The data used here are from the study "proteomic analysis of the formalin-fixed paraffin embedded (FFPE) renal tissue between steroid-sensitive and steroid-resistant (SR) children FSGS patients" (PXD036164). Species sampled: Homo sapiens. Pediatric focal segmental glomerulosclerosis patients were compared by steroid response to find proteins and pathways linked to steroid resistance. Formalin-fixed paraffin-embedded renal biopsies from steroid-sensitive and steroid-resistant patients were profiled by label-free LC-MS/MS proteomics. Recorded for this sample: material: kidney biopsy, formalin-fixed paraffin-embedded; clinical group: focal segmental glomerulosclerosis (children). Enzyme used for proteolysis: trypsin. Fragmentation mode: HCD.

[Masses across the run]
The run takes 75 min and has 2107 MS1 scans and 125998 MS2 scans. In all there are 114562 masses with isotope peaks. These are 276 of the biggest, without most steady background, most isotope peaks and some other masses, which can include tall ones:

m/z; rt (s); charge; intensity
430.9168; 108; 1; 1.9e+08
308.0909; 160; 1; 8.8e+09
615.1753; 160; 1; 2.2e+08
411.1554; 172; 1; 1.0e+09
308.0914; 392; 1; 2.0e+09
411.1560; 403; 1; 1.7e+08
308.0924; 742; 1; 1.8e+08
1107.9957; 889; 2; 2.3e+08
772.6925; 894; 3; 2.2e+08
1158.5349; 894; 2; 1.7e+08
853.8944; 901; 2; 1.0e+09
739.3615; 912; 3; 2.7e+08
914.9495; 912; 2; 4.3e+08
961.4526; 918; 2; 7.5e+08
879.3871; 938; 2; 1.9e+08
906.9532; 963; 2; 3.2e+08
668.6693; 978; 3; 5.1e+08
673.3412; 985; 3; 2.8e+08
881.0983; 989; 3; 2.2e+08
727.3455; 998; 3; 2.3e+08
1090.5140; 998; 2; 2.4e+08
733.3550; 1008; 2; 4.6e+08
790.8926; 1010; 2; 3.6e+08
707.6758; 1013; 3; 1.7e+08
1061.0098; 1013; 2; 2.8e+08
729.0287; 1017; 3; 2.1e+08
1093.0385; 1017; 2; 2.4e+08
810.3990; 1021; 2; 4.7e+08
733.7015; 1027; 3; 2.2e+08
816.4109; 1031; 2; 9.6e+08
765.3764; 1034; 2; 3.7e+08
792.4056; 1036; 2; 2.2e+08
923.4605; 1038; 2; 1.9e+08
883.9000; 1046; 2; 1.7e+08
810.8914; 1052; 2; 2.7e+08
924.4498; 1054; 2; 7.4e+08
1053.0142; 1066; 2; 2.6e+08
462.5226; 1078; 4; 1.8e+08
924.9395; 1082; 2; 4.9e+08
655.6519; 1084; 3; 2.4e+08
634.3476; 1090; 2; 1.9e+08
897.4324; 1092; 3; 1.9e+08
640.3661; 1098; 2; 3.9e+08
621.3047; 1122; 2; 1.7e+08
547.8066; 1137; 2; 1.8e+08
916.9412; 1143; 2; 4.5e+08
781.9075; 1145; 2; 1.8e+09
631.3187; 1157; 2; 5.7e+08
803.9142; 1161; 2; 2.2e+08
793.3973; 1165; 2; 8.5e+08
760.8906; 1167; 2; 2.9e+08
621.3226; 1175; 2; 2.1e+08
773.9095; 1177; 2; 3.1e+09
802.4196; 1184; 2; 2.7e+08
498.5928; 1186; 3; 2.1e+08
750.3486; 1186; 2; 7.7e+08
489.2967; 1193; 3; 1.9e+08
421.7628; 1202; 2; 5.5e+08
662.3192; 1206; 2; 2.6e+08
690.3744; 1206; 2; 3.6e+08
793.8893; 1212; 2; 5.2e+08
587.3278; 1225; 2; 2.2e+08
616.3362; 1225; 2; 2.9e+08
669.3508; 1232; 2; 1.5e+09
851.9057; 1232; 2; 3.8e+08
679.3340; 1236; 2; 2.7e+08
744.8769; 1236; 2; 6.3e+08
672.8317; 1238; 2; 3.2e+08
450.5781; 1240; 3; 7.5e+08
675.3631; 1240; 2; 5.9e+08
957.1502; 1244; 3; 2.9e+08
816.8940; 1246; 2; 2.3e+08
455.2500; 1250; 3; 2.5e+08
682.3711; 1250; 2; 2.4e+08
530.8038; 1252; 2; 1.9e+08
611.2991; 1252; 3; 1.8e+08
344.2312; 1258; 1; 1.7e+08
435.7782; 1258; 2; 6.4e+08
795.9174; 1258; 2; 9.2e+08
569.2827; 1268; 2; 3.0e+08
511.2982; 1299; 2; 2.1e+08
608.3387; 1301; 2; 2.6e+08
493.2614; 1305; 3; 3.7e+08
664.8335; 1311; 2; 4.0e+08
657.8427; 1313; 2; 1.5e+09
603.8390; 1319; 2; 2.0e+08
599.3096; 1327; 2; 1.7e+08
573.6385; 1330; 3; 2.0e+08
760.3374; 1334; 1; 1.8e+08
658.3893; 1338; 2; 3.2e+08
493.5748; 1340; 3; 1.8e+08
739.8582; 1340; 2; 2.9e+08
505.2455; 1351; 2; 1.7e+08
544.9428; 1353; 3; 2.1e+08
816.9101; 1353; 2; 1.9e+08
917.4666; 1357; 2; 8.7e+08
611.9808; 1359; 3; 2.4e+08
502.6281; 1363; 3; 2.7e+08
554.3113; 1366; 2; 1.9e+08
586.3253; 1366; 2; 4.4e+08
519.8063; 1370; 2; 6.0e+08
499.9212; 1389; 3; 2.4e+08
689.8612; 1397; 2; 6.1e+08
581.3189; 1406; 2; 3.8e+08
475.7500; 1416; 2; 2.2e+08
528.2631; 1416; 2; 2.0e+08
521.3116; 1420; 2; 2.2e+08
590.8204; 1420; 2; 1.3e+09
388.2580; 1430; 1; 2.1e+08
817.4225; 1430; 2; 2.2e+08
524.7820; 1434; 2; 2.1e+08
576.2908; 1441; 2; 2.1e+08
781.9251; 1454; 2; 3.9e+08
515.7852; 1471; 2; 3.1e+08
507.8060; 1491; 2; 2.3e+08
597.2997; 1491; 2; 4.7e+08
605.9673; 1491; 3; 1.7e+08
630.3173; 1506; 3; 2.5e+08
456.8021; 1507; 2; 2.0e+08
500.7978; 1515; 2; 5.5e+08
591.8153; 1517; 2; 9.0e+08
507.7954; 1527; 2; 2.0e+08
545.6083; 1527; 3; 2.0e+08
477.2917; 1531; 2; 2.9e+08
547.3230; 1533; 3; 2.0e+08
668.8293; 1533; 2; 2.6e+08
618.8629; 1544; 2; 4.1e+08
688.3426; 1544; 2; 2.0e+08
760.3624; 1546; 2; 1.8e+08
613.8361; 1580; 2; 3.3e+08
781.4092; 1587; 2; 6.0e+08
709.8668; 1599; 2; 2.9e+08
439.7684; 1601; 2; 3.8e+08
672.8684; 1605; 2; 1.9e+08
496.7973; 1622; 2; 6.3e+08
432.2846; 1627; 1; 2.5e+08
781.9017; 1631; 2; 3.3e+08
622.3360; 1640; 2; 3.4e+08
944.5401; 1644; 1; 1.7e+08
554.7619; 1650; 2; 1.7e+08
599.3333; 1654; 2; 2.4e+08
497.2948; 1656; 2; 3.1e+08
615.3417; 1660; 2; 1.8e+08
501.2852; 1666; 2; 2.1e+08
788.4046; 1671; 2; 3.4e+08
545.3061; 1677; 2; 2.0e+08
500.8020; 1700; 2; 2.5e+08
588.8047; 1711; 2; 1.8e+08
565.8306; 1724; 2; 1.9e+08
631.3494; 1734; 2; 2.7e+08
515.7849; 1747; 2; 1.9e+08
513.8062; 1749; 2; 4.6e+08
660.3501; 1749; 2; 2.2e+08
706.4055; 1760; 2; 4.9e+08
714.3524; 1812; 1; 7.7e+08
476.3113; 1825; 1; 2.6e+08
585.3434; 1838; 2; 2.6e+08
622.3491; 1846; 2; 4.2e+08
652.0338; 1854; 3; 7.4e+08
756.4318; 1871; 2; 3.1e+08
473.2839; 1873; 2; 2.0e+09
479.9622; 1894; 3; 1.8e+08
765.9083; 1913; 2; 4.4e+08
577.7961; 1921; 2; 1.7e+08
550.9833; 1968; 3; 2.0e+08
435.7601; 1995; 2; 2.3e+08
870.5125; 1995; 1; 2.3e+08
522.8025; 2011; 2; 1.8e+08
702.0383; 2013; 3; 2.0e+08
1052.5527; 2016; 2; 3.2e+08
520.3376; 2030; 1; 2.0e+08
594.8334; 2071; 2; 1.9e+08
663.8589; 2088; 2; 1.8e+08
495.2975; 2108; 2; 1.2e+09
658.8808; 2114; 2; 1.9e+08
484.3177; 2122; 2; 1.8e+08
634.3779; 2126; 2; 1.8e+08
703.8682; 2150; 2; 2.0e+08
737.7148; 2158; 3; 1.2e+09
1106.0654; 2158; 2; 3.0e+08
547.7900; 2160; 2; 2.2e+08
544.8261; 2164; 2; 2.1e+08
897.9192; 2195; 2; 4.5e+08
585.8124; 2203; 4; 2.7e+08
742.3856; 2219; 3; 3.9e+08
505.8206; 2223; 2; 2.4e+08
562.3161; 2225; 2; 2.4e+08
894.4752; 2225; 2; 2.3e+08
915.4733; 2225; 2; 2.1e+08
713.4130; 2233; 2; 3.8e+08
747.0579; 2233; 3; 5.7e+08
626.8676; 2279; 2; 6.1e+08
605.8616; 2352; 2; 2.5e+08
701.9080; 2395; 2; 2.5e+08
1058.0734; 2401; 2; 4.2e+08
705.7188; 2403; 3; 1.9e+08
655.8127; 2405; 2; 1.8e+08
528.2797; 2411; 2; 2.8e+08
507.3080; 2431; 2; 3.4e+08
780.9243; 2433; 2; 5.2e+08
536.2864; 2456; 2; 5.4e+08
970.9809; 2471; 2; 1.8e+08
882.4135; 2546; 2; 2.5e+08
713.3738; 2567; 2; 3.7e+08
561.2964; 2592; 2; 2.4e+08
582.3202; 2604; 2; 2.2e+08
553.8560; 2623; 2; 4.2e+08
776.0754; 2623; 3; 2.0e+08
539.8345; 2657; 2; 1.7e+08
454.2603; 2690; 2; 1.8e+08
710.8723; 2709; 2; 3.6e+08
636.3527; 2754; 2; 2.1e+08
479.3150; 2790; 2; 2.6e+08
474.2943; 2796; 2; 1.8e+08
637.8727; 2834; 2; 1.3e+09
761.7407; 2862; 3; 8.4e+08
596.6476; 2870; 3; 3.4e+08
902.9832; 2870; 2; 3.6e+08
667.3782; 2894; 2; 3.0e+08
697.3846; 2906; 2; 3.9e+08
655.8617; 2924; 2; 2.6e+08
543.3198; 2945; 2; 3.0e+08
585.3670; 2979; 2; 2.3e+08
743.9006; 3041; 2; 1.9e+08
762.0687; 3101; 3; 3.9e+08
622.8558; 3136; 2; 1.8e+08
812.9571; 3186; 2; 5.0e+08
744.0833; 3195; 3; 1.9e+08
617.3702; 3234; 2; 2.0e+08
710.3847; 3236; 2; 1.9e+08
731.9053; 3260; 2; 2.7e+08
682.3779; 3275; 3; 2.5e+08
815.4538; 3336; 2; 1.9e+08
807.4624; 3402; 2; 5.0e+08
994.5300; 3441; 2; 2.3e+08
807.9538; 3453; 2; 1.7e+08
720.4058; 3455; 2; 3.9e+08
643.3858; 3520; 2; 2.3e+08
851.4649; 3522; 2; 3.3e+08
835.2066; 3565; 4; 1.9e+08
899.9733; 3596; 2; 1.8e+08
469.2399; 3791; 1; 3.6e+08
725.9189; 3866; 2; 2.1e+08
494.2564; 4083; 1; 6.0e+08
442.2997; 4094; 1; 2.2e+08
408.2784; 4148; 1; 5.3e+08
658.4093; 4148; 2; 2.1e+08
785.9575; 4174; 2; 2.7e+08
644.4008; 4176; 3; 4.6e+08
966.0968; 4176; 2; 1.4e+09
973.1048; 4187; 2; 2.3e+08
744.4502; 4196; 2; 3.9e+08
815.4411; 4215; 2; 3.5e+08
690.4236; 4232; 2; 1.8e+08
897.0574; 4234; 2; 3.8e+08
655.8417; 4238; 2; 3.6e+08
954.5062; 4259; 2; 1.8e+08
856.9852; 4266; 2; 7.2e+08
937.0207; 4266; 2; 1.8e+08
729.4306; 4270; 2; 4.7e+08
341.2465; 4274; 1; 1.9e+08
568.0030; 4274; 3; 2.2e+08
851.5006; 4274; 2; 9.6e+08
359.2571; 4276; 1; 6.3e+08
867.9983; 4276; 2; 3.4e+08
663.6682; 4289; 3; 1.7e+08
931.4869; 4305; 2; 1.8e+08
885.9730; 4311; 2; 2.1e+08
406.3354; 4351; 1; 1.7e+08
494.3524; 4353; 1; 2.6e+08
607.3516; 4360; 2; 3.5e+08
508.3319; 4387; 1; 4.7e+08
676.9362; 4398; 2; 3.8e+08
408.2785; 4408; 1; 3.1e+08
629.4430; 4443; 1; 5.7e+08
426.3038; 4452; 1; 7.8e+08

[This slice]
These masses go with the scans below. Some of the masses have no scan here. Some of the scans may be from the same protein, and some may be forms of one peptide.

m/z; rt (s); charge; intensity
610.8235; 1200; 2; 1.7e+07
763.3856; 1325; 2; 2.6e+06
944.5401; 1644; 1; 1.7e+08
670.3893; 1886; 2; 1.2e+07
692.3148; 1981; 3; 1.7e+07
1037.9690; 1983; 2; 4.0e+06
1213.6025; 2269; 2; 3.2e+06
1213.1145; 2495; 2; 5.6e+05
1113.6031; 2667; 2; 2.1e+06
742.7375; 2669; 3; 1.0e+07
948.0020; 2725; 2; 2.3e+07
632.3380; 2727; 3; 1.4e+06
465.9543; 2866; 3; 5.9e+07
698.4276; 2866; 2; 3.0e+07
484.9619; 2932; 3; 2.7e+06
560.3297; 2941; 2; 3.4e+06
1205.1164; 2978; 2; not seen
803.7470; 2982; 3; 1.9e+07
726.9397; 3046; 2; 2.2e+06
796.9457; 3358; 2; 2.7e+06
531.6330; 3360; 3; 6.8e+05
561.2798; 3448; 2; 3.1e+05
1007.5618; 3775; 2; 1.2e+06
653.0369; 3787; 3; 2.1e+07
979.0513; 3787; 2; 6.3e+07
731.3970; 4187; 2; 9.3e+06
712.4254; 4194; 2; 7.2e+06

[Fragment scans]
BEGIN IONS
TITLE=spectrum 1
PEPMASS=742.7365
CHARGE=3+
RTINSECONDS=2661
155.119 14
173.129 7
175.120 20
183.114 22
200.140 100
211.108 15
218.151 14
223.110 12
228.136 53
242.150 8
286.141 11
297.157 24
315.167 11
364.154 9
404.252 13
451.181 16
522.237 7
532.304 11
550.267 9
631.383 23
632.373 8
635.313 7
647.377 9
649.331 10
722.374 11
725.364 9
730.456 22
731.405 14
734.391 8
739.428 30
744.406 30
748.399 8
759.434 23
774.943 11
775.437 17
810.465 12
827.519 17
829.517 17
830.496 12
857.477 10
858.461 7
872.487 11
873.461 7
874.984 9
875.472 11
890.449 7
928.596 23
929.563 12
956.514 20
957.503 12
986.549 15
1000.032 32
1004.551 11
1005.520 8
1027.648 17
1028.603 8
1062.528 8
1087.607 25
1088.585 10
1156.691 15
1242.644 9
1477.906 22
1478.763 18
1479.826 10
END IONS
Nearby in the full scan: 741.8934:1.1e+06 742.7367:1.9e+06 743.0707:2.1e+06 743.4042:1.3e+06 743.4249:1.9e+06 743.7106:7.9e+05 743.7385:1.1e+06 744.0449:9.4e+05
Leading candidate: NLSYEAAPSHEVVVVVQSVAK
Assignment confidence: near certain
Alternatives: nothing close
From: Cadherin-16 (CDH16, O75309)
Annotated peaks: 200.140 (a2), 228.136 (b2), 1000.032 (y19^2), 739.428 (y14^2), 297.157 (b3-H2O), 928.596 (y9), 631.383 (y6), 730.456 (y7), 956.514 (y18^2), 829.517 (y8), 1027.648 (y10), 451.181 (int SYEA), 211.108 (b2-NH3), 1156.691 (y11), 218.151 (y2), 404.252 (y4), 810.465 (y16^2), 315.167 (b3), 532.304 (y5), 774.943 (y15^2), 649.331 (int PSHEVV), 550.267 (int PSHEV), 874.984 (y17^2), 647.377 (y12^2), 364.154 (int YEA)

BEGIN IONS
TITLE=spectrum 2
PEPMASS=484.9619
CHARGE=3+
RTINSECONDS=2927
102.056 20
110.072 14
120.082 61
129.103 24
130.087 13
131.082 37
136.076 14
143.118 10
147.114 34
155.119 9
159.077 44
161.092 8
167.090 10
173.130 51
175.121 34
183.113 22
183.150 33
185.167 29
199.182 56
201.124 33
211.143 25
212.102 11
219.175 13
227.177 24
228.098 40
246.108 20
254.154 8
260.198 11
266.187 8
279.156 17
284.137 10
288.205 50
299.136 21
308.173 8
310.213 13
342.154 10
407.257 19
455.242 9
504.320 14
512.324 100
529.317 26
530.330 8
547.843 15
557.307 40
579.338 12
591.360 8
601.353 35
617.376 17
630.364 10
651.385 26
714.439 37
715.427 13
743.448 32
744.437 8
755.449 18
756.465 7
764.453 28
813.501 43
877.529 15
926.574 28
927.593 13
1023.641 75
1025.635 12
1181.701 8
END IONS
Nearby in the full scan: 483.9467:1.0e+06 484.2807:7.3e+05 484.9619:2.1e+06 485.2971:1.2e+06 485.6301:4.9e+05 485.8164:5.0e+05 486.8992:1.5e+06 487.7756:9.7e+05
Leading candidate: LSASAPLVIH(+57.02)FLK
Assignment confidence: likely
Alternatives: nothing close
From: Cadherin-16 (CDH16, O75309), if the peptide is right
Annotated peaks: 512.324 (y8^2), 1023.641 (y8), 120.082 (immonium F), 173.130 (a2), 159.077 (int SA), 813.501 (y6), 228.098 (int SAS-H2O), 131.082 (int SA-CO), 714.439 (y5), 601.353 (y4), 147.114 (y1), 201.124 (b2), 183.150 (int PL-CO), 926.574 (y7), 764.453 (int PLVIH(+57.02)F), 211.143 (int PL), 129.103 (y1-H2O), 183.113 (b2-H2O), 246.108 (int SAS), 617.376 (int PLVIH(+57.02)), 547.843 (y9^2), 110.072 (immonium H), 310.213 (int PLV), 130.087 (y1-NH3), 260.198 (y2), 455.242 (int IH(+57.02)F), 254.154 (b3-H2O), 1181.701 (y10), 308.173 (int IH(+57.02)), 591.360 (y10^2)

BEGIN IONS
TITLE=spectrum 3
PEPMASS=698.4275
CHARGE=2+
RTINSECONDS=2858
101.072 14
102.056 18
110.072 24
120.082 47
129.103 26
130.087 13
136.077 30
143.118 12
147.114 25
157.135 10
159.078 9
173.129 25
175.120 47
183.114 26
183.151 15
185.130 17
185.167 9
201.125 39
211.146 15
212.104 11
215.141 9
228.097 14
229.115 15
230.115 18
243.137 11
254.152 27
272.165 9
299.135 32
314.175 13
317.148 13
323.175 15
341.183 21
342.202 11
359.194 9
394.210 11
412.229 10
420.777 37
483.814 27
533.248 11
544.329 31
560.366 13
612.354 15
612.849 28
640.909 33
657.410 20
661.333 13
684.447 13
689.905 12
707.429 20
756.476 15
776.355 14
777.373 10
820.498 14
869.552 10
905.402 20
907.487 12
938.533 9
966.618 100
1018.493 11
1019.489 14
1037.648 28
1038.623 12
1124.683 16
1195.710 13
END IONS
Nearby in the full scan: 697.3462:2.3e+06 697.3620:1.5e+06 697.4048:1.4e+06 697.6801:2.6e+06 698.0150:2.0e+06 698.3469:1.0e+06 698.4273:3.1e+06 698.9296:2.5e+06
Leading candidate: LSASAPLVIHFLK
Assignment confidence: near certain
Alternatives: nothing close
From: Cadherin-16 (CDH16, O75309)
Annotated peaks: 966.618 (y8), 120.082 (immonium F), 201.125 (b2), 544.329 (y4), 1037.648 (y9), 483.814 (y8^2), 254.152 (b3-H2O), 183.114 (b2-H2O), 129.103 (y1-H2O), 173.129 (a2), 147.114 (y1), 110.072 (immonium H), 341.183 (b4-H2O), 657.410 (y5), 707.429 (int PLVIHF), 230.115 (int ASA), 1124.683 (y10), 183.151 (int PL-CO), 756.476 (y6), 211.146 (int PL), 1195.710 (y11), 130.087 (y1-NH3), 317.148 (int SASA), 689.905 (precursor-NH3^2), 212.104 (int ASA-H2O), 869.552 (y7), 359.194 (b4), 159.078 (int SA), 272.165 (b3)

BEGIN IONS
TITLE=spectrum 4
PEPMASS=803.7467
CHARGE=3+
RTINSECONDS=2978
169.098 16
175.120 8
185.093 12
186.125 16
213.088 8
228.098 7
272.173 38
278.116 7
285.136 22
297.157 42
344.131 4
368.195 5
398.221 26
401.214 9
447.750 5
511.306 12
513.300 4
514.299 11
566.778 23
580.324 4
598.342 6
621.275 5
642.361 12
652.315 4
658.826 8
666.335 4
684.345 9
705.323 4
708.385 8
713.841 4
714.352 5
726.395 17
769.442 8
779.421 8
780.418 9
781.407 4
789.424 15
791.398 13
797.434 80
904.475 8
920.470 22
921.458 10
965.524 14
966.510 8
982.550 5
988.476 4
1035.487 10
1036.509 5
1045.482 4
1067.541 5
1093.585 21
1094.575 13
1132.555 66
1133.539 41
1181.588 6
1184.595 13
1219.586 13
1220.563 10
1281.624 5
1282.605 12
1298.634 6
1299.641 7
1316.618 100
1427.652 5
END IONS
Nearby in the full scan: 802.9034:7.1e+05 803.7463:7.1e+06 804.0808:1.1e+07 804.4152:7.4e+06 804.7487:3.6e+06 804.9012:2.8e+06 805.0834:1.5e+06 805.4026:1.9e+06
Leading candidate: FHILSQAPAQPSPDMFQLEPR
Assignment confidence: near certain
Alternatives: nothing close
From: Cadherin-16 (CDH16, O75309)
Annotated peaks: 797.434 (b7), 1132.555 (y9), 297.157 (int QAP), 272.173 (y2), 398.221 (b3), 566.778 (y9^2), 285.136 (b2), 920.470 (y7), 1093.585 (b10), 726.395 (b6), 169.098 (int AP), 789.424 (y6), 965.524 (b9), 1219.586 (y10), 642.361 (y5), 185.093 (int PS), 511.306 (b4), 514.299 (y4), 1035.487 (y8), 780.418 (b7-NH3), 401.214 (y3), 769.442 (a7), 708.385 (b6-H2O), 213.088 (int PD), 779.421 (b7-H2O), 658.826 (y11^2), 175.120 (y1), 1299.641 (y11-H2O+i), 1298.634 (y11-H2O), 598.342 (b5), 447.750 (b8^2), 368.195 (int QAPA), 1427.652 (y12-NH3), 713.841 (y12-H2O^2), 580.324 (b5-H2O), 344.131 (int PDM)

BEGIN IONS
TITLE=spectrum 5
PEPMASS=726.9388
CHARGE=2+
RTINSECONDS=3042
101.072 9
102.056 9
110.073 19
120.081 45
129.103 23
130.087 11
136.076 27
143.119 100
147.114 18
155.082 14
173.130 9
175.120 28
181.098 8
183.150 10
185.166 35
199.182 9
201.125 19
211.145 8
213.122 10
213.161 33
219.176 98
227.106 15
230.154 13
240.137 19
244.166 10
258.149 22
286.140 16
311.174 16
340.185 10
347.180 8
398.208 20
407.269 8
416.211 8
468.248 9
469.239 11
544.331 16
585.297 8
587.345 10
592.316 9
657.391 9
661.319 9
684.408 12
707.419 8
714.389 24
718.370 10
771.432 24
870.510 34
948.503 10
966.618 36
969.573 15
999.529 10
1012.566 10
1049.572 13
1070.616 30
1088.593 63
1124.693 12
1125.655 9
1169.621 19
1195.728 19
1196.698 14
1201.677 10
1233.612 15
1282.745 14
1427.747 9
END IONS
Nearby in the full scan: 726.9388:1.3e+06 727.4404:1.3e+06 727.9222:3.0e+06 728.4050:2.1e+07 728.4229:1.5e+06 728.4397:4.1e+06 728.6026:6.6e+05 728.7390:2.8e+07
Compared with scan 3, this peptide measures about 57.02 Da heavier. Recurring here: scan 3's y1, y4, y8, y10 and y11. Moved by the same mass: that scan's b2 to 258.149, b4 to 416.211.
Leading candidate: (+57.02)-LSASAPLVIHFLK
Assignment confidence: likely
Alternatives: nothing close
From: Cadherin-16 (CDH16, O75309), if the peptide is right
Annotated peaks: 143.119 (a1), 120.081 (immonium F), 966.618 (y8), 129.103 (y1-H2O), 258.149 (b2), 398.208 (b4-H2O), 240.137 (b2-H2O), 110.073 (immonium H), 1195.728 (y11), 147.114 (y1), 311.174 (b3-H2O), 544.331 (y4), 1282.745 (y12), 230.154 (a2), 1124.693 (y10), 469.239 (b5-H2O), 130.087 (y1-NH3), 407.269 (y3), 416.211 (b4)

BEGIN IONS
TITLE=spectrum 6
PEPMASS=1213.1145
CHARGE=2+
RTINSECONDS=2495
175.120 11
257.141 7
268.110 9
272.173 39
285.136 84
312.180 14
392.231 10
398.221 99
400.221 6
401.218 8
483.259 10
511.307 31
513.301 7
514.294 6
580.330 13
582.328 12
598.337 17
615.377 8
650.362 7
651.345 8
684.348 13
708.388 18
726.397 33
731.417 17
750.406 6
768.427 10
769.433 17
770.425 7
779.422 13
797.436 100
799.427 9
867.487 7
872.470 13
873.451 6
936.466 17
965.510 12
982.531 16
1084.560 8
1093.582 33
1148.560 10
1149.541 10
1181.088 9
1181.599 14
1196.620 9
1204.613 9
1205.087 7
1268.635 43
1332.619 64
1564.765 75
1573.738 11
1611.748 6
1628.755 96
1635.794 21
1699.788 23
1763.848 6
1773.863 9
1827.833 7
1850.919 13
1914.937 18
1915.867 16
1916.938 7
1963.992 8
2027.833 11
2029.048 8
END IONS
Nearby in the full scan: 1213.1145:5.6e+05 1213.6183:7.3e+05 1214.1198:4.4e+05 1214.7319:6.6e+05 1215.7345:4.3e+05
Compared with scan 4, this peptide measures about 16.00 Da heavier. The peaks in common include that scan's b6, b7, b9, b10, y1, y2, y3 and y4. Shifted by that mass: scan 4's y7 to 936.466, y9 to 1148.560.
Leading candidate: FHILSQAPAQPSPDM(+15.99)FQLEPR
Assignment confidence: near certain
Alternatives: nothing close
From: Cadherin-16 (CDH16, O75309)
Annotated peaks: 797.436 (b7), 398.221 (b3), 1628.755 (y14), 285.136 (b2), 1332.619 (y11), 1268.635 (y11-CH4SO), 272.173 (y2), 1093.582 (b10), 726.397 (b6), 511.307 (b4), 1699.788 (y15), 708.388 (b6-H2O), 1914.937 (y17), 936.466 (y7), 598.337 (b5), 580.330 (b5-H2O), 779.422 (b7-H2O), 1850.919 (y17-CH4SO), 872.470 (y7-CH4SO), 965.510 (b9), 175.120 (y1), 1148.560 (y9), 1963.992 (y18-CH4SO), 401.218 (y3), 257.141 (a2), 1827.833 (y16), 400.221 (int LSQA), 1611.748 (y14-NH3), 514.294 (y4)

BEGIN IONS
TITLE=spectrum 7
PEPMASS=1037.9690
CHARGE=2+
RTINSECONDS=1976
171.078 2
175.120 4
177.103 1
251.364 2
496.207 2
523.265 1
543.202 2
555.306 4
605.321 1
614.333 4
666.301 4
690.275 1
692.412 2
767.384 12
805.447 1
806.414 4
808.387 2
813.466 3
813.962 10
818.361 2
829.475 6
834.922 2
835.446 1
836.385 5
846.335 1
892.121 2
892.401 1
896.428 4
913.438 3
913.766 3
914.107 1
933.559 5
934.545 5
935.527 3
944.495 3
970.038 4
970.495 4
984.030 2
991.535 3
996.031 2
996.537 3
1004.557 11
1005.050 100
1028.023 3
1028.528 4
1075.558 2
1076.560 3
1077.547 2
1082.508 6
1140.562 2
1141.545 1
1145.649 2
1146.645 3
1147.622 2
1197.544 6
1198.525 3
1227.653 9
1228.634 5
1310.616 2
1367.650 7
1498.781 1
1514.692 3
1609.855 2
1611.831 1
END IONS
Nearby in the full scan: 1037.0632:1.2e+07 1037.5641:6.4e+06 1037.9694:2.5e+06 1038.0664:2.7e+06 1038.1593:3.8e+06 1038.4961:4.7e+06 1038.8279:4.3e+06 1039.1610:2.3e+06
Leading candidate: GDTEGTFGLDWEPDSGHVR
Assignment confidence: near certain
Alternatives: nothing close
From: Cadherin-16 (CDH16, O75309)
Annotated peaks: 767.384 (y7), 1367.650 (y12), 1197.544 (y10), 1082.508 (y9), 555.306 (y5), 175.120 (y1), 896.428 (y8), 1514.692 (y13), 1310.616 (y11), 808.387 (y14^2), 543.202 (b6-H2O), 690.275 (b7-H2O), 892.401 (y16-H2O^2)

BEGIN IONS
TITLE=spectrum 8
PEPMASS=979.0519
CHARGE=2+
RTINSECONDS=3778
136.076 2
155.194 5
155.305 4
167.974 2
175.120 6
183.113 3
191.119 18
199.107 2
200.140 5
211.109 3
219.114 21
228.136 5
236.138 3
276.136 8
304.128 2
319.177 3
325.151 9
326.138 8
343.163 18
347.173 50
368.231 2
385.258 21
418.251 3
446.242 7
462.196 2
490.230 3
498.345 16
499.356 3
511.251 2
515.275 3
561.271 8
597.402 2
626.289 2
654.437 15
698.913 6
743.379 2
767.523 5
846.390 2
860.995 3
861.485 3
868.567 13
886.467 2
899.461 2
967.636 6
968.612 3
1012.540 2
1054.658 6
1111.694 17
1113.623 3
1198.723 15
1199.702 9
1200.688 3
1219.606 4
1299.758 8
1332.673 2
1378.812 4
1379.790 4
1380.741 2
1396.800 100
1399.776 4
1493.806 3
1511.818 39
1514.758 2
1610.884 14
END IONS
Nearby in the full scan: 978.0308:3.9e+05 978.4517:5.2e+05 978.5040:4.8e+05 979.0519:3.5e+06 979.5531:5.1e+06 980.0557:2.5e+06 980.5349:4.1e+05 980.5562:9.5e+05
Leading candidate: AFQVDPTSGSVTLGVLPLR
Assignment confidence: near certain
Alternatives: nothing close
From: Cadherin-16 (CDH16, O75309)
Annotated peaks: 1396.800 (y14), 347.173 (b3), 1511.818 (y15), 219.114 (b2), 385.258 (y3), 343.163 (int QVD), 191.119 (a2), 1111.694 (y11), 498.345 (y4), 654.437 (y6), 1198.723 (y12), 1610.884 (y16), 868.567 (y8), 276.136 (int FQ), 561.271 (b5), 1299.758 (y13), 446.242 (b4), 967.636 (y9), 698.913 (y14^2), 175.120 (y1), 1054.658 (y10), 767.523 (y7), 228.136 (int QV), 200.140 (int QV-CO), 1378.812 (y14-H2O), 1379.790 (y14-NH3), 490.230 (int FQVD), 861.485 (y17-NH3^2), 860.995 (y17-H2O^2), 319.177 (a3), 1493.806 (y15-H2O), 597.402 (y5), 846.390 (b8), 199.107 (int PT), 368.231 (y3-NH3)

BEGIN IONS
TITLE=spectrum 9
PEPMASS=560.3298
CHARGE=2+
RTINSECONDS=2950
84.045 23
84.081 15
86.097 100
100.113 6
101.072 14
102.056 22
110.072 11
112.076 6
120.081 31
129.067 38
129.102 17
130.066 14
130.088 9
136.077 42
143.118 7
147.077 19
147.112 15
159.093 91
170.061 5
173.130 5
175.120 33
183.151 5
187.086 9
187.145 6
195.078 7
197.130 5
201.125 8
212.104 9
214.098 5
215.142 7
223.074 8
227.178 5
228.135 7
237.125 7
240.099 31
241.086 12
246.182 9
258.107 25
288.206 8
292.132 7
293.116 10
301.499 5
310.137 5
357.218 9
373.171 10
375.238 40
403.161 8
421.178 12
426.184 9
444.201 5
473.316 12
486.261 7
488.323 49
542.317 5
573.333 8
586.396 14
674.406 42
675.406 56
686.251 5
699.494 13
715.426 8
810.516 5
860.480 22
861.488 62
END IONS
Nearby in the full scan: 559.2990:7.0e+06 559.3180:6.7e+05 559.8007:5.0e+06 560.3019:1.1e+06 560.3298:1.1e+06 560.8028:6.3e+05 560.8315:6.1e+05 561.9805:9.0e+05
Leading candidate: (+27.99)-TYQLLVQVK
Assignment confidence: toss-up
Alternatives: nothing close
From: Cadherin-16 (CDH16, O75309), if the peptide is right
Annotated peaks: 86.097 (immonium L/I), 136.077 (immonium Y), 84.045 (immonium Q-NH3), 102.056 (a1), 129.102 (y1-H2O), 147.112 (y1), 84.081 (immonium K-NH3), 101.072 (immonium Q), 586.396 (y5), 699.494 (y6), 421.178 (b3), 473.316 (y4), 293.116 (b2), 130.088 (y1-NH3), 246.182 (y2), 357.218 (y3-NH3), 403.161 (b3-H2O), 810.516 (y7-NH3)

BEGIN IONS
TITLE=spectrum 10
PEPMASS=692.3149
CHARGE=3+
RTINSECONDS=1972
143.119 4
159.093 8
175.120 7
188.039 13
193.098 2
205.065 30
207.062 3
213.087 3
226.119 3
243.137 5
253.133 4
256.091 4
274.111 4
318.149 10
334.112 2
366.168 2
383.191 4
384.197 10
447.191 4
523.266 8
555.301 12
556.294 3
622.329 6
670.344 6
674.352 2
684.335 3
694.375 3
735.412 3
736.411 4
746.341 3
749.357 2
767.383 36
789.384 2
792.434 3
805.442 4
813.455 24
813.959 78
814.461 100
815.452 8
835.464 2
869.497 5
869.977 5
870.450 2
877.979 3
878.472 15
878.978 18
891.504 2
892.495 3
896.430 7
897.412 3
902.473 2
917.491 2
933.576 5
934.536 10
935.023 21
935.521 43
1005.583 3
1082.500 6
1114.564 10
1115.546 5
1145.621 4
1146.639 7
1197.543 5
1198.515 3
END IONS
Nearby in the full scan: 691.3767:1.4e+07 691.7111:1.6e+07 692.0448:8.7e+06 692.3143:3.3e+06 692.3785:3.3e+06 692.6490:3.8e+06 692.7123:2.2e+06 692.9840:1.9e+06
The same neutral mass as scan 7, at another charge and at about the same time. The peaks in common include that scan's y1, y5, y7, y8, y9 and y10.
Leading candidate: GDTEGTFGLDWEPDSGHVR
Assignment confidence: very likely
Alternatives: nothing close
From: Cadherin-16 (CDH16, O75309)
Annotated peaks: 767.383 (y7), 555.301 (y5), 384.197 (y7^2), 159.093 (immonium W), 896.430 (y8), 175.120 (y1), 1082.500 (y9), 1197.543 (y10), 256.091 (b3-H2O), 684.335 (y12^2), 749.357 (y13-NH3^2)

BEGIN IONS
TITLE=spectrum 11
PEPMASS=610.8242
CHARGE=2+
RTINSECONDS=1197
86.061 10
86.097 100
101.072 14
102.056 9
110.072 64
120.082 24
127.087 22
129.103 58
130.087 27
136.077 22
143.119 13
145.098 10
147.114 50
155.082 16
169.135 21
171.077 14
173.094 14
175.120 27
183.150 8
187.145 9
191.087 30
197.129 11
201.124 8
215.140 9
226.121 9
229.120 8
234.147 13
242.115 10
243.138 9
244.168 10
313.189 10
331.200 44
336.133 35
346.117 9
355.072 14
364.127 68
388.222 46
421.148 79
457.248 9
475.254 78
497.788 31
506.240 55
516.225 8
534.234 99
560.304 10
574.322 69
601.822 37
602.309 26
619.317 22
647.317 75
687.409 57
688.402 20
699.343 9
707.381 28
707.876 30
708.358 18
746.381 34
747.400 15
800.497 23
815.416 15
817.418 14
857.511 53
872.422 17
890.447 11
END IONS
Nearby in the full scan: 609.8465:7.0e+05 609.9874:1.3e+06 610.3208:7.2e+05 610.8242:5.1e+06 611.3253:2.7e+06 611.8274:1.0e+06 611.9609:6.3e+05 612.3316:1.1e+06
Leading candidate: (-17.03)-QDHGLIVSGPSK
Assignment confidence: near certain
Alternatives: nothing close
From: Cadherin-16 (CDH16, O75309)
Annotated peaks: 86.097 (immonium L/I), 534.234 (b5), 421.148 (b4), 475.254 (y5), 647.317 (b6), 574.322 (y6), 364.127 (b3), 110.072 (immonium H), 129.103 (y1-H2O), 687.409 (y7), 506.240 (a5), 857.511 (y9), 147.114 (y1), 388.222 (y4), 331.200 (y3), 601.822 (precursor-H2O^2), 336.133 (a3), 746.381 (b7), 497.788 (y10^2), 130.087 (y1-NH3), 602.309 (precursor-NH3^2), 800.497 (y8), 127.087 (int GP-CO), 872.422 (b9-H2O), 155.082 (int GP), 815.416 (b8-H2O), 101.072 (immonium Q), 234.147 (y2), 890.447 (b9), 313.189 (y3-H2O), 242.115 (int SGP), 457.248 (y5-H2O), 346.117 (b3-H2O), 516.225 (b5-H2O)

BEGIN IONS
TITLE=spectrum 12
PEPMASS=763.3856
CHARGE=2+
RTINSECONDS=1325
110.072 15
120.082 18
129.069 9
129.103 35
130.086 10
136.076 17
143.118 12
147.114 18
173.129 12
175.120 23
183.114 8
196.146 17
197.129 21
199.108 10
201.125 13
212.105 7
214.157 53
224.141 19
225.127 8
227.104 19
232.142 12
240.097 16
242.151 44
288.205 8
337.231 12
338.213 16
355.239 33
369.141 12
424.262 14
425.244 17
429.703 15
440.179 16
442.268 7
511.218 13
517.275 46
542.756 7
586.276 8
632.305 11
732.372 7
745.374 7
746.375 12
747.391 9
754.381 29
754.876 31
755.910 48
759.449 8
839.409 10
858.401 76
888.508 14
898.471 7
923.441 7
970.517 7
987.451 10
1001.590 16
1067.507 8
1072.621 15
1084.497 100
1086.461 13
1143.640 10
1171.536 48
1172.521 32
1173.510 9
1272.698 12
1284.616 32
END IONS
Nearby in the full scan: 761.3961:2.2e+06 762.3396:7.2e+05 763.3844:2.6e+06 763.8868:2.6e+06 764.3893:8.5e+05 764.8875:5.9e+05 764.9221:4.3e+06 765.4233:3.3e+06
Leading candidate: QLLSPEPEDGVEGR
Assignment confidence: near certain
Alternatives: nothing close
From: Cadherin-16 (CDH16, O75309)
Annotated peaks: 1084.497 (y10), 858.401 (y8), 214.157 (a2), 1171.536 (y11), 517.275 (y5), 242.151 (b2), 355.239 (b3), 1284.616 (y12), 754.876 (precursor-NH3^2), 754.381 (precursor-H2O^2), 175.120 (y1), 224.141 (b2-H2O), 227.104 (int PE), 425.244 (b4-NH3), 338.213 (b3-NH3), 429.703 (y8^2), 424.262 (b4-H2O), 201.125 (int LS), 337.231 (b3-H2O), 232.142 (y2), 173.129 (int LS-CO), 632.305 (y6), 199.108 (int PE-CO), 987.451 (y9), 586.276 (y11^2), 225.127 (b2-NH3), 183.114 (int LS-H2O), 442.268 (b4), 542.756 (y10^2)

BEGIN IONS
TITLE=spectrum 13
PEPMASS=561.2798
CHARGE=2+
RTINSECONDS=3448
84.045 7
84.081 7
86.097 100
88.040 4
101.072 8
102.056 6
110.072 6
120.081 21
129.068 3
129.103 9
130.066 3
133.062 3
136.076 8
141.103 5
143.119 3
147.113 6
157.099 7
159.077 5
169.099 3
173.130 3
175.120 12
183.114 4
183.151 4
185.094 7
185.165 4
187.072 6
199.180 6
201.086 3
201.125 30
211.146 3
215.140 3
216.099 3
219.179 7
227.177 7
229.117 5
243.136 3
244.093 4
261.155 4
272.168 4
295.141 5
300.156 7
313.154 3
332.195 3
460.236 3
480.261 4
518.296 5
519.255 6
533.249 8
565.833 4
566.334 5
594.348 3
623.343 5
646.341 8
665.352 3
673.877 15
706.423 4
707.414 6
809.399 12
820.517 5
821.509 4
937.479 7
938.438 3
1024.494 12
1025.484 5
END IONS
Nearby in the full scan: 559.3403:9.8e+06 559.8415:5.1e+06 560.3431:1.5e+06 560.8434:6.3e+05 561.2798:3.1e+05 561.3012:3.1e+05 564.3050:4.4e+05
Leading candidate: PSQYLC(+57.02)TPR
Assignment confidence: near certain
Alternatives: nothing close
From: Cadherin-16 (CDH16, O75309)
Annotated peaks: 86.097 (immonium L/I), 1024.494 (y8), 809.399 (y6), 175.120 (y1), 101.072 (immonium Q), 646.341 (y5), 533.249 (y4), 136.076 (immonium Y), 84.045 (immonium Q-NH3), 937.479 (y7), 157.099 (a2), 185.094 (b2), 295.141 (b3-H2O), 272.168 (y2), 460.236 (y7-H2O^2), 313.154 (b3)

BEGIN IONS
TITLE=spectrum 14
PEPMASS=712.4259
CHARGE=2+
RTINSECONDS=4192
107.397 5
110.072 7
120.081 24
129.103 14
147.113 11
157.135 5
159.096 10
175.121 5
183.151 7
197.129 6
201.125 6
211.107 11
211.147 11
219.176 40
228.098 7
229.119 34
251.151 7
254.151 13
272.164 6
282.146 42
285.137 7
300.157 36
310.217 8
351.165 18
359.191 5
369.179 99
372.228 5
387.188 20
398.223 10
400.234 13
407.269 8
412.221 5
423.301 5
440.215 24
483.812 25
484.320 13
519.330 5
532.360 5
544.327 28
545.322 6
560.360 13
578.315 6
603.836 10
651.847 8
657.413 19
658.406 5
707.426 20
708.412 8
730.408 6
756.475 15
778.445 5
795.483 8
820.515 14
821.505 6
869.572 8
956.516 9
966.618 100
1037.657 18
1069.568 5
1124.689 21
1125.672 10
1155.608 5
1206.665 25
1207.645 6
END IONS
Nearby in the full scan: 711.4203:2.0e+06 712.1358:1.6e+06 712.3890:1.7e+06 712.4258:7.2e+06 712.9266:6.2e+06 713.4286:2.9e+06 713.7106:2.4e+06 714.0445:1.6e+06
Relative to scan 3, this peptide measures about 28.00 Da heavier. Shared peaks include that scan's y4, y5, y6, y7, y8, y8^2, y9 and y10. Moved by the same mass: that scan's b2 to 229.119, b3 to 300.157, b4 to 387.188.
Leading candidate: (+27.99)-LSASAPLVIHFLK
Assignment confidence: very likely
Alternatives: nothing close
From: Cadherin-16 (CDH16, O75309)
Annotated peaks: 966.618 (y8), 369.179 (b4-H2O), 282.146 (b3-H2O), 300.157 (b3), 229.119 (b2), 544.327 (y4), 483.812 (y8^2), 440.215 (b5-H2O), 120.081 (immonium F), 1124.689 (y10), 707.426 (int PLVIHF), 387.188 (b4), 657.413 (y5), 1037.657 (y9), 756.475 (y6), 129.103 (y1-H2O), 560.360 (int PLVIH), 211.147 (int PL), 211.107 (b2-H2O), 147.113 (y1), 398.223 (int IHF), 407.269 (y3), 869.572 (y7), 251.151 (int IH), 285.137 (int HF), 183.151 (int PL-CO), 110.072 (immonium H), 272.164 (a3), 201.125 (a2), 519.330 (y9^2), 423.301 (int PLVI)

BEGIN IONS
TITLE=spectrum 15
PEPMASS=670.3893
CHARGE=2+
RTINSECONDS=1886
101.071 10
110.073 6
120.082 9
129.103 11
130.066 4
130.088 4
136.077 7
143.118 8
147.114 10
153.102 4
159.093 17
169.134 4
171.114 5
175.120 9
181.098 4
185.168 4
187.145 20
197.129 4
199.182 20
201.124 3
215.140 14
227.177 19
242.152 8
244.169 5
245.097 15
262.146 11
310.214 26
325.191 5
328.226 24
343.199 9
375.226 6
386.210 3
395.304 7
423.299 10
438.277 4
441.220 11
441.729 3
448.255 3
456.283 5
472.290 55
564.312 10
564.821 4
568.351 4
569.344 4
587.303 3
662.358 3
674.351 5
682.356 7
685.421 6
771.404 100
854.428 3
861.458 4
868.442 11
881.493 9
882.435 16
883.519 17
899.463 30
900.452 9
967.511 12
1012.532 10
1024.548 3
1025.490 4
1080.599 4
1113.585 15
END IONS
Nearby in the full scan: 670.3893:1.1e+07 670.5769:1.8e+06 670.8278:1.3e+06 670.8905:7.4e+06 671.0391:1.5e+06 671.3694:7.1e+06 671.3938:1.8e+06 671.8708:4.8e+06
Leading candidate: LLTIQPSDPISR
Assignment confidence: near certain
Alternatives: nothing close
From: Cadherin-16 (CDH16, O75309)
Annotated peaks: 771.404 (y7), 472.290 (y4), 899.463 (y8), 310.214 (b3-H2O), 328.226 (b3), 187.145 (int LT-CO), 199.182 (a2), 227.177 (b2), 882.435 (y8-NH3), 1113.585 (y10), 215.140 (int LT), 262.146 (y2), 423.299 (b4-H2O), 1012.532 (y9), 101.071 (immonium Q), 343.199 (int TIQ), 175.120 (y1), 242.152 (int IQ), 674.351 (y6), 456.283 (int LTIQ), 325.191 (int TIQ-H2O), 197.129 (int LT-H2O), 441.729 (y8-NH3^2), 386.210 (y7^2), 201.124 (int IS)

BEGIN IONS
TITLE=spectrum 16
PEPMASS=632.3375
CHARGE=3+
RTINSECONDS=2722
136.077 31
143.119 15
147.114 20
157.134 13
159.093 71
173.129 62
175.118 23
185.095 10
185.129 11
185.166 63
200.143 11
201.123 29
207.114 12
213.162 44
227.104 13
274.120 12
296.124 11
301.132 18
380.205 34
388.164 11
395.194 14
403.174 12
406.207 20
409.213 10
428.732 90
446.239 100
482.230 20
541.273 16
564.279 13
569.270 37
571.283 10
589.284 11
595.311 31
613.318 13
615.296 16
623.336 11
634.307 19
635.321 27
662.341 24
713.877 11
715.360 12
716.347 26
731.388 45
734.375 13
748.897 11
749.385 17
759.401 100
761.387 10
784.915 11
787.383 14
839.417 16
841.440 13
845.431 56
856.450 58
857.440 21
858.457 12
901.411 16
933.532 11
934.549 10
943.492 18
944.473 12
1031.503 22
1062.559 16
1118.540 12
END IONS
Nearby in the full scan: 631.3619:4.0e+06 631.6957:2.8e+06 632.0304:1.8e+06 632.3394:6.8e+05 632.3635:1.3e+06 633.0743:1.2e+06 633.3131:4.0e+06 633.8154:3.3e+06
Leading candidate: DPTVSIPELSPPGTEVTR
Assignment confidence: very likely
Alternatives: nothing close
From: Cadherin-16 (CDH16, O75309)
Annotated peaks: 759.401 (y7), 428.732 (y8^2), 856.450 (y8), 380.205 (y7^2), 595.311 (b6-H2O), 662.341 (y6), 175.118 (y1), 482.230 (b5-H2O), 943.492 (y9), 839.417 (b8), 395.194 (b4-H2O), 613.318 (b6), 296.124 (b3-H2O), 185.095 (a2)
Likely also present: FSWNVWPSSR (2+), giving 446.239 (y4), 731.388 (y6), 845.431 (y7), 1031.503 (y8), 1118.540 (y9)

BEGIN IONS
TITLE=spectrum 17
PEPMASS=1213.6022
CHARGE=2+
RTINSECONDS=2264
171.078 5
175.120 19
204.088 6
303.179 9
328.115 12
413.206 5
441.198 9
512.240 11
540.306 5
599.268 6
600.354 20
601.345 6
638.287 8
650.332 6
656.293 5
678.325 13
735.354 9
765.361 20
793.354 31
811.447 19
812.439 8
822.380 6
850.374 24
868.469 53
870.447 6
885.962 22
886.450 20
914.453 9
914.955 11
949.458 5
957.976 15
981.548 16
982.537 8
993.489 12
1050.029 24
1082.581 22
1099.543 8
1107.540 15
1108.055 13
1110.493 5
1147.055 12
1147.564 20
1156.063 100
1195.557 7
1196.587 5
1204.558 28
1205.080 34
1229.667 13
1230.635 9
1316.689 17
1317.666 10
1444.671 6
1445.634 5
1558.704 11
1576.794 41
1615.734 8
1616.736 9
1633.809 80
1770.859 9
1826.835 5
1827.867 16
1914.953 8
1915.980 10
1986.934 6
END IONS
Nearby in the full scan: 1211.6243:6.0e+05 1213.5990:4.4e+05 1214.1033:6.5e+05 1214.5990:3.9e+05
Leading candidate: DPDLASGHGPYSFTLGPNPTVQR
Assignment confidence: near certain
Alternatives: nothing close
From: Cadherin-16 (CDH16, O75309)
Annotated peaks: 1156.063 (y22^2), 1633.809 (y15), 868.469 (y8), 1576.794 (y14), 1205.080 (precursor-NH3^2), 793.354 (b8), 850.374 (b9), 1050.029 (y20^2), 1082.581 (y10), 885.962 (y16^2), 600.354 (y5), 1147.564 (y22-NH3^2), 175.120 (y1), 811.447 (y7), 1316.689 (y12), 981.548 (y9), 957.976 (y18^2), 1107.540 (y21^2), 1229.667 (y11), 1147.055 (y22-H2O^2), 328.115 (b3), 993.489 (y19^2), 1558.704 (b15), 914.955 (y17^2+i), 512.240 (b5), 303.179 (y2), 1770.859 (y16), 441.198 (b4), 914.453 (y17^2), 1616.736 (b16+i), 1914.953 (y18), 638.287 (b7-H2O), 1615.734 (b16), 822.380 (a9), 650.332 (y12-NH3^2), 599.268 (b6), 1110.493 (b11), 1445.634 (b14), 656.293 (b7), 413.206 (a4), 949.458 (y18-NH3^2), 1826.835 (b18)

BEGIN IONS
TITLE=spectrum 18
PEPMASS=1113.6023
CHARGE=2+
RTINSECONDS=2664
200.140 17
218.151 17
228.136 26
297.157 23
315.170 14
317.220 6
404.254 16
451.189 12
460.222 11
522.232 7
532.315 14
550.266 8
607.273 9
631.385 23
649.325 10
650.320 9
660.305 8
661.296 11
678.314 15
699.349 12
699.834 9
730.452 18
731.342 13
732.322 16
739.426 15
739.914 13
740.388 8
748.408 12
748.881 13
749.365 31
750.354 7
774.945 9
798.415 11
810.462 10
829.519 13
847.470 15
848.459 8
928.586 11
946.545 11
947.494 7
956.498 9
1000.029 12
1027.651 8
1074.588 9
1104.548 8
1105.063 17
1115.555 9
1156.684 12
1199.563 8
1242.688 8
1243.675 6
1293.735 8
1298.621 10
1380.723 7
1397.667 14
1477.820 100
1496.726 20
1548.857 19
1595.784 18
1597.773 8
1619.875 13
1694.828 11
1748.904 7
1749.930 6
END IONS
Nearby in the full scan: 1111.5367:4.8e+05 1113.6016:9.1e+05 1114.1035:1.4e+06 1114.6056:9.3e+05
The same neutral mass as scan 1, at another charge and at about the same time. Recurring here: that scan's y9, y10, y11, y14^2, y15^2, y16^2, y18^2 and y19^2.
Leading candidate: NLSYEAAPSHEVVVVVQSVAK
Assignment confidence: near certain
Alternatives: nothing close
From: Cadherin-16 (CDH16, O75309)
Annotated peaks: 1477.820 (y14), 228.136 (b2), 631.385 (y6), 297.157 (b3-H2O), 1496.726 (b14), 1548.857 (y15), 730.452 (y7), 1595.784 (b15), 218.151 (y2), 1105.063 (precursor-NH3^2), 200.140 (a2), 732.322 (b7-NH3), 404.254 (y4), 739.426 (y14^2), 678.314 (b6), 532.315 (y5), 1397.667 (b13), 315.170 (b3), 748.881 (b14^2), 829.519 (y8), 731.342 (b7-H2O), 699.349 (b13^2), 1156.684 (y11), 1000.029 (y19^2), 798.415 (b15^2), 661.296 (b6-NH3), 460.222 (b4-H2O), 928.586 (y9), 810.462 (y16^2), 1298.621 (b12), 774.945 (y15^2), 650.320 (a6), 956.498 (y18^2), 607.273 (b5), 550.266 (int PSHEV), 1293.735 (y12), 660.305 (b6-H2O), 1027.651 (y10), 947.494 (y18-H2O^2), 317.220 (y3)

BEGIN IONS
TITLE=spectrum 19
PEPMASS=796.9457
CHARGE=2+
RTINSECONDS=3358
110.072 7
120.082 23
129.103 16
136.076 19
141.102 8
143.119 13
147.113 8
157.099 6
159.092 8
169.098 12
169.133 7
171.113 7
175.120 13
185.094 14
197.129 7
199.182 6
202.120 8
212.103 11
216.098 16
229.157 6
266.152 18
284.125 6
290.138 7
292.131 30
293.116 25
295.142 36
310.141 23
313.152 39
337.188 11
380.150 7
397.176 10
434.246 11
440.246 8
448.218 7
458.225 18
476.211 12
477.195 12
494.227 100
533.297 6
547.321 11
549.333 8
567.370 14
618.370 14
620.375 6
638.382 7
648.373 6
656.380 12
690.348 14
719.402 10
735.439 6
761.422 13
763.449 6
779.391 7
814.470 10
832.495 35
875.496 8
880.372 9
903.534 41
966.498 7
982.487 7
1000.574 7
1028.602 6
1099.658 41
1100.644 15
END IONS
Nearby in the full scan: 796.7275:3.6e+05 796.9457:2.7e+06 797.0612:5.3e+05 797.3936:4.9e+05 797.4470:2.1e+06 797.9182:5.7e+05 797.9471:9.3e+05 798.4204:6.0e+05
Leading candidate: APPAPALTLAPVPSQY
Assignment confidence: near certain
Alternatives: nothing close
From: Cadherin-16 (CDH16, O75309)
Annotated peaks: 494.227 (y4), 903.534 (b10), 1099.658 (b12), 313.152 (int PSQ), 295.142 (int PSQ-H2O), 832.495 (b9), 292.131 (y2-H2O), 293.116 (y2-NH3), 310.141 (y2), 136.076 (immonium Y), 266.152 (b3), 216.098 (int SQ), 185.094 (int PS), 690.348 (y6), 618.370 (b7), 477.195 (y4-NH3), 476.211 (y4-H2O), 169.098 (b2), 434.246 (b5), 337.188 (b4), 719.402 (b8), 397.176 (y3), 141.102 (a2), 380.150 (y3-NH3), 197.129 (int PV), 1000.574 (b11), 169.133 (int PV-CO), 157.099 (int PS-CO)

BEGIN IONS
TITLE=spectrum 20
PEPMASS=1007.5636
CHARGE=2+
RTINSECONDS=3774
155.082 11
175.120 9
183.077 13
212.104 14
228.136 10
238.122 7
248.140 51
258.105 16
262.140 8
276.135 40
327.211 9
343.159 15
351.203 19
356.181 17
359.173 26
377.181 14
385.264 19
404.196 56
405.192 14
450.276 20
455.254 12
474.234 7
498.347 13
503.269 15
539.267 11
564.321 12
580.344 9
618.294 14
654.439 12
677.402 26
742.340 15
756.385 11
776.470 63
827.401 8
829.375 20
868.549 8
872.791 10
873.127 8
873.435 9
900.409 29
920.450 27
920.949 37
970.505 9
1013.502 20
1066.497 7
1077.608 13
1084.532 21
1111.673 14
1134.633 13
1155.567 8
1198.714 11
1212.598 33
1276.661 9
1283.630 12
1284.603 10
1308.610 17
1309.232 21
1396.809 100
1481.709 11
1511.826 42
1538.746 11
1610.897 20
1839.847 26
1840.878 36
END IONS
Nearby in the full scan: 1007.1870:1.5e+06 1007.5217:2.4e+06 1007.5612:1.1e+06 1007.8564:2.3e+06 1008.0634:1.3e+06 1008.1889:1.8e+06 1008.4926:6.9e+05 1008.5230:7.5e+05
Relative to scan 8, the neutral mass is about 57.02 Da heavier. Shared peaks include that scan's y4, y6, y8, y11, y12, y14, y15 and y16. Moved by the same mass: that scan's b2 to 276.135, b3 to 404.196, b4 to 503.269, b5 to 618.294.
Leading candidate: (+57.02)-AFQVDPTSGSVTLGVLPLR
Assignment confidence: likely
Alternatives: nothing close
From: Cadherin-16 (CDH16, O75309), if the peptide is right
Annotated peaks: 1396.809 (y14), 404.196 (b3), 248.140 (a2), 1511.826 (y15), 276.135 (b2), 1610.897 (y16), 343.159 (int QVD), 503.269 (b4), 618.294 (b5), 1111.673 (y11), 498.347 (y4), 654.439 (y6), 1198.714 (y12), 175.120 (y1), 868.549 (y8)

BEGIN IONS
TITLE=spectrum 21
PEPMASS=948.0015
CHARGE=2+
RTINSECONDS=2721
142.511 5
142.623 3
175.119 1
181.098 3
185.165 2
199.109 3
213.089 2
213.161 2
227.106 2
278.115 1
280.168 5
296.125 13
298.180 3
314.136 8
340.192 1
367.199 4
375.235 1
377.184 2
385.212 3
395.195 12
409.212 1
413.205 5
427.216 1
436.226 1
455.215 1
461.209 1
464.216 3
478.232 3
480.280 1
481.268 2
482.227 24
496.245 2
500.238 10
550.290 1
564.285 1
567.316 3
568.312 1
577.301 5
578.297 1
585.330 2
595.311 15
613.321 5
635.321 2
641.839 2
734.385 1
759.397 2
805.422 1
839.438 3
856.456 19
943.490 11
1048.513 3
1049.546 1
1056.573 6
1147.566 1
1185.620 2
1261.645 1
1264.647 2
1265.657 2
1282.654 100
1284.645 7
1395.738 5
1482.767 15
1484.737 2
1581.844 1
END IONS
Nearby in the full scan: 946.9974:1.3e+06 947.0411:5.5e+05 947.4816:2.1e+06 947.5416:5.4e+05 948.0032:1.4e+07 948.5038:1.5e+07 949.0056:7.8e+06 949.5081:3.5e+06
The same neutral mass as scan 16, in a different charge state and at about the same time. Recurring here: scan 16's b6, y1, y7, y8 and y9.
Leading candidate: DPTVSIPELSPPGTEVTR
Assignment confidence: near certain
Alternatives: nothing close
From: Cadherin-16 (CDH16, O75309)
Annotated peaks: 482.227 (b5-H2O), 856.456 (y8), 595.311 (b6-H2O), 296.125 (b3-H2O), 395.195 (b4-H2O), 943.490 (y9), 500.238 (b5), 314.136 (b3), 1056.573 (y10), 613.321 (b6), 413.205 (b4), 181.098 (int PT-H2O), 385.212 (a4), 839.438 (y8-NH3), 199.109 (int PT), 641.839 (y12^2), 1265.657 (y12-H2O+i), 1185.620 (y11), 1264.647 (y12-H2O), 759.397 (y7), 585.330 (a6), 227.106 (int PE), 213.089 (b2), 1581.844 (y15), 175.119 (y1), 375.235 (y3)

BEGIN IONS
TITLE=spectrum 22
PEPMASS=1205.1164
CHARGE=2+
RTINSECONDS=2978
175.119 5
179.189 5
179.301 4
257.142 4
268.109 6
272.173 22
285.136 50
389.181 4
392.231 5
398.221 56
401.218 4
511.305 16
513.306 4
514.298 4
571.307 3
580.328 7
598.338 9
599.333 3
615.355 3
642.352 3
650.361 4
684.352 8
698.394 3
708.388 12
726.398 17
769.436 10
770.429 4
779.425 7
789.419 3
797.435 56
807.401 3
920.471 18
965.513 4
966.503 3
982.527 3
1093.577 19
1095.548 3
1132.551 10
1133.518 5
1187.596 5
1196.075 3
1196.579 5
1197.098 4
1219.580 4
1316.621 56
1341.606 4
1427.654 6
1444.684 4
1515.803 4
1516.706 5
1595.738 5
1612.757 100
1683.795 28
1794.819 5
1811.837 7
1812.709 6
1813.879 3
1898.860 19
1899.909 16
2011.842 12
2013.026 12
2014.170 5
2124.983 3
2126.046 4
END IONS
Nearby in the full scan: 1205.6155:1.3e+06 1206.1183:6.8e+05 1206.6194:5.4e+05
Same neutral mass as scan 4, in a different charge state and at about the same time. The peaks in common include that scan's y2, y3, y4, y5, y6, y7, y9 and y10.
Leading candidate: FHILSQAPAQPSPDMFQLEPR
Assignment confidence: near certain
Alternatives: nothing close
From: Cadherin-16 (CDH16, O75309)
Annotated peaks: 1612.757 (y14), 1316.621 (y11), 398.221 (b3), 797.435 (b7), 285.136 (b2), 1683.795 (y15), 272.173 (y2), 1093.577 (b10), 920.471 (y7), 726.398 (b6), 511.305 (b4), 708.388 (b6-H2O), 1132.551 (y9), 769.436 (a7), 598.338 (b5), 580.328 (b5-H2O), 779.425 (b7-H2O), 1427.654 (y12-NH3), 175.119 (y1), 1794.819 (y16-NH3), 1196.579 (precursor-NH3^2), 1595.738 (y14-NH3), 1444.684 (y12), 401.218 (y3), 965.513 (b9), 514.298 (y4), 257.142 (a2), 1219.580 (y10), 789.419 (y6), 642.352 (y5)

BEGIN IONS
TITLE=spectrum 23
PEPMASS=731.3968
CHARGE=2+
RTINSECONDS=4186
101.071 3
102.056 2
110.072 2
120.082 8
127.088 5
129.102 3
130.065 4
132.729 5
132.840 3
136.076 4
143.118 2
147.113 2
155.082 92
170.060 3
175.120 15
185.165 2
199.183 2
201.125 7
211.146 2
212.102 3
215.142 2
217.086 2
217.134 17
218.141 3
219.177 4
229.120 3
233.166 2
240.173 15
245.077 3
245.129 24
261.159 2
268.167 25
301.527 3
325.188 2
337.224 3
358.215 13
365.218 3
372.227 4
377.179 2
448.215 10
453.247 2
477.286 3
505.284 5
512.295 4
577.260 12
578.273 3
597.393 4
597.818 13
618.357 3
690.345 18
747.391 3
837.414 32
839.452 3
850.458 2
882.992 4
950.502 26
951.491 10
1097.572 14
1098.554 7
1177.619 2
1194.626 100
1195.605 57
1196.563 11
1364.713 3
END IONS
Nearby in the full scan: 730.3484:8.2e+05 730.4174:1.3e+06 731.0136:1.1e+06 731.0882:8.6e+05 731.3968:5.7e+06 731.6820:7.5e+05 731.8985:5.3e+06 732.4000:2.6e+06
Leading candidate: PGIPFLFLEASDR
Assignment confidence: near certain
Alternatives: nothing close
From: Cadherin-16 (CDH16, O75309)
Annotated peaks: 1194.626 (y10), 155.082 (b2), 837.414 (y7), 950.502 (y8), 268.167 (b3), 245.129 (int PF), 690.345 (y6), 217.134 (int PF-CO), 175.120 (y1), 240.173 (a3), 1097.572 (y9), 358.215 (int IPF), 597.818 (y10^2), 577.260 (y5), 448.215 (y4), 120.082 (immonium F), 505.284 (int PFLF), 127.088 (a2), 512.295 (b5), 337.224 (a4), 365.218 (b4), 1364.713 (y12), 377.179 (y3), 261.159 (int FL), 102.056 (immonium E), 211.146 (int IP), 233.166 (int FL-CO)

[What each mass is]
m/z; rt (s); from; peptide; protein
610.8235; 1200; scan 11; (-17.03)-QDHGLIVSGPSK; CDH16
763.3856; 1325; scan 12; QLLSPEPEDGVEGR; CDH16
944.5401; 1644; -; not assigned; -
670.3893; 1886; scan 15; LLTIQPSDPISR; CDH16
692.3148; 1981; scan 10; GDTEGTFGLDWEPDSGHVR; CDH16
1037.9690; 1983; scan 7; GDTEGTFGLDWEPDSGHVR; CDH16
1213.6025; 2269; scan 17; DPDLASGHGPYSFTLGPNPTVQR; CDH16
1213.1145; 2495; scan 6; FHILSQAPAQPSPDM(+15.99)FQLEPR; CDH16
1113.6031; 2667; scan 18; NLSYEAAPSHEVVVVVQSVAK; CDH16
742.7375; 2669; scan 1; NLSYEAAPSHEVVVVVQSVAK; CDH16
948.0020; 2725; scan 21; DPTVSIPELSPPGTEVTR; CDH16
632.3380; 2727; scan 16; DPTVSIPELSPPGTEVTR; CDH16
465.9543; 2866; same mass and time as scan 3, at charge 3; LSASAPLVIHFLK; CDH16
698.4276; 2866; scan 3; LSASAPLVIHFLK; CDH16
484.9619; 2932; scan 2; LSASAPLVIH(+57.02)FLK (uncertain); CDH16, if the peptide is right
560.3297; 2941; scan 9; (+27.99)-TYQLLVQVK (uncertain); CDH16, if the peptide is right
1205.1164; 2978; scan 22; FHILSQAPAQPSPDMFQLEPR; CDH16
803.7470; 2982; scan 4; FHILSQAPAQPSPDMFQLEPR; CDH16
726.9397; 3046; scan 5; (+57.02)-LSASAPLVIHFLK (uncertain); CDH16, if the peptide is right
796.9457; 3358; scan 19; APPAPALTLAPVPSQY; CDH16
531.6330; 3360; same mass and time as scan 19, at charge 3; APPAPALTLAPVPSQY; CDH16
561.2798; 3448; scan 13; PSQYLC(+57.02)TPR; CDH16
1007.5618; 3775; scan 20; (+57.02)-AFQVDPTSGSVTLGVLPLR (uncertain); CDH16, if the peptide is right
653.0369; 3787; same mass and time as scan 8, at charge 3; AFQVDPTSGSVTLGVLPLR; CDH16
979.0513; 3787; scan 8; AFQVDPTSGSVTLGVLPLR; CDH16
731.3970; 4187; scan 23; PGIPFLFLEASDR; CDH16
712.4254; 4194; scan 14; (+27.99)-LSASAPLVIHFLK; CDH16

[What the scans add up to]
- Scans 1, 3, 4, 6, 7, 8, 10, 11, 12, 13, 14, 15, 16, 17, 18, 19, 21, 22 and 23: 13 peptides of Cadherin-16 (CDH16, O75309). These scans cover residues 141-153, 165-185, 340-357, 376-408, 493-511, 517-537, 583-594 and 646-714 of its 829 residues. Scans 2, 5, 9 and 20 may belong here too.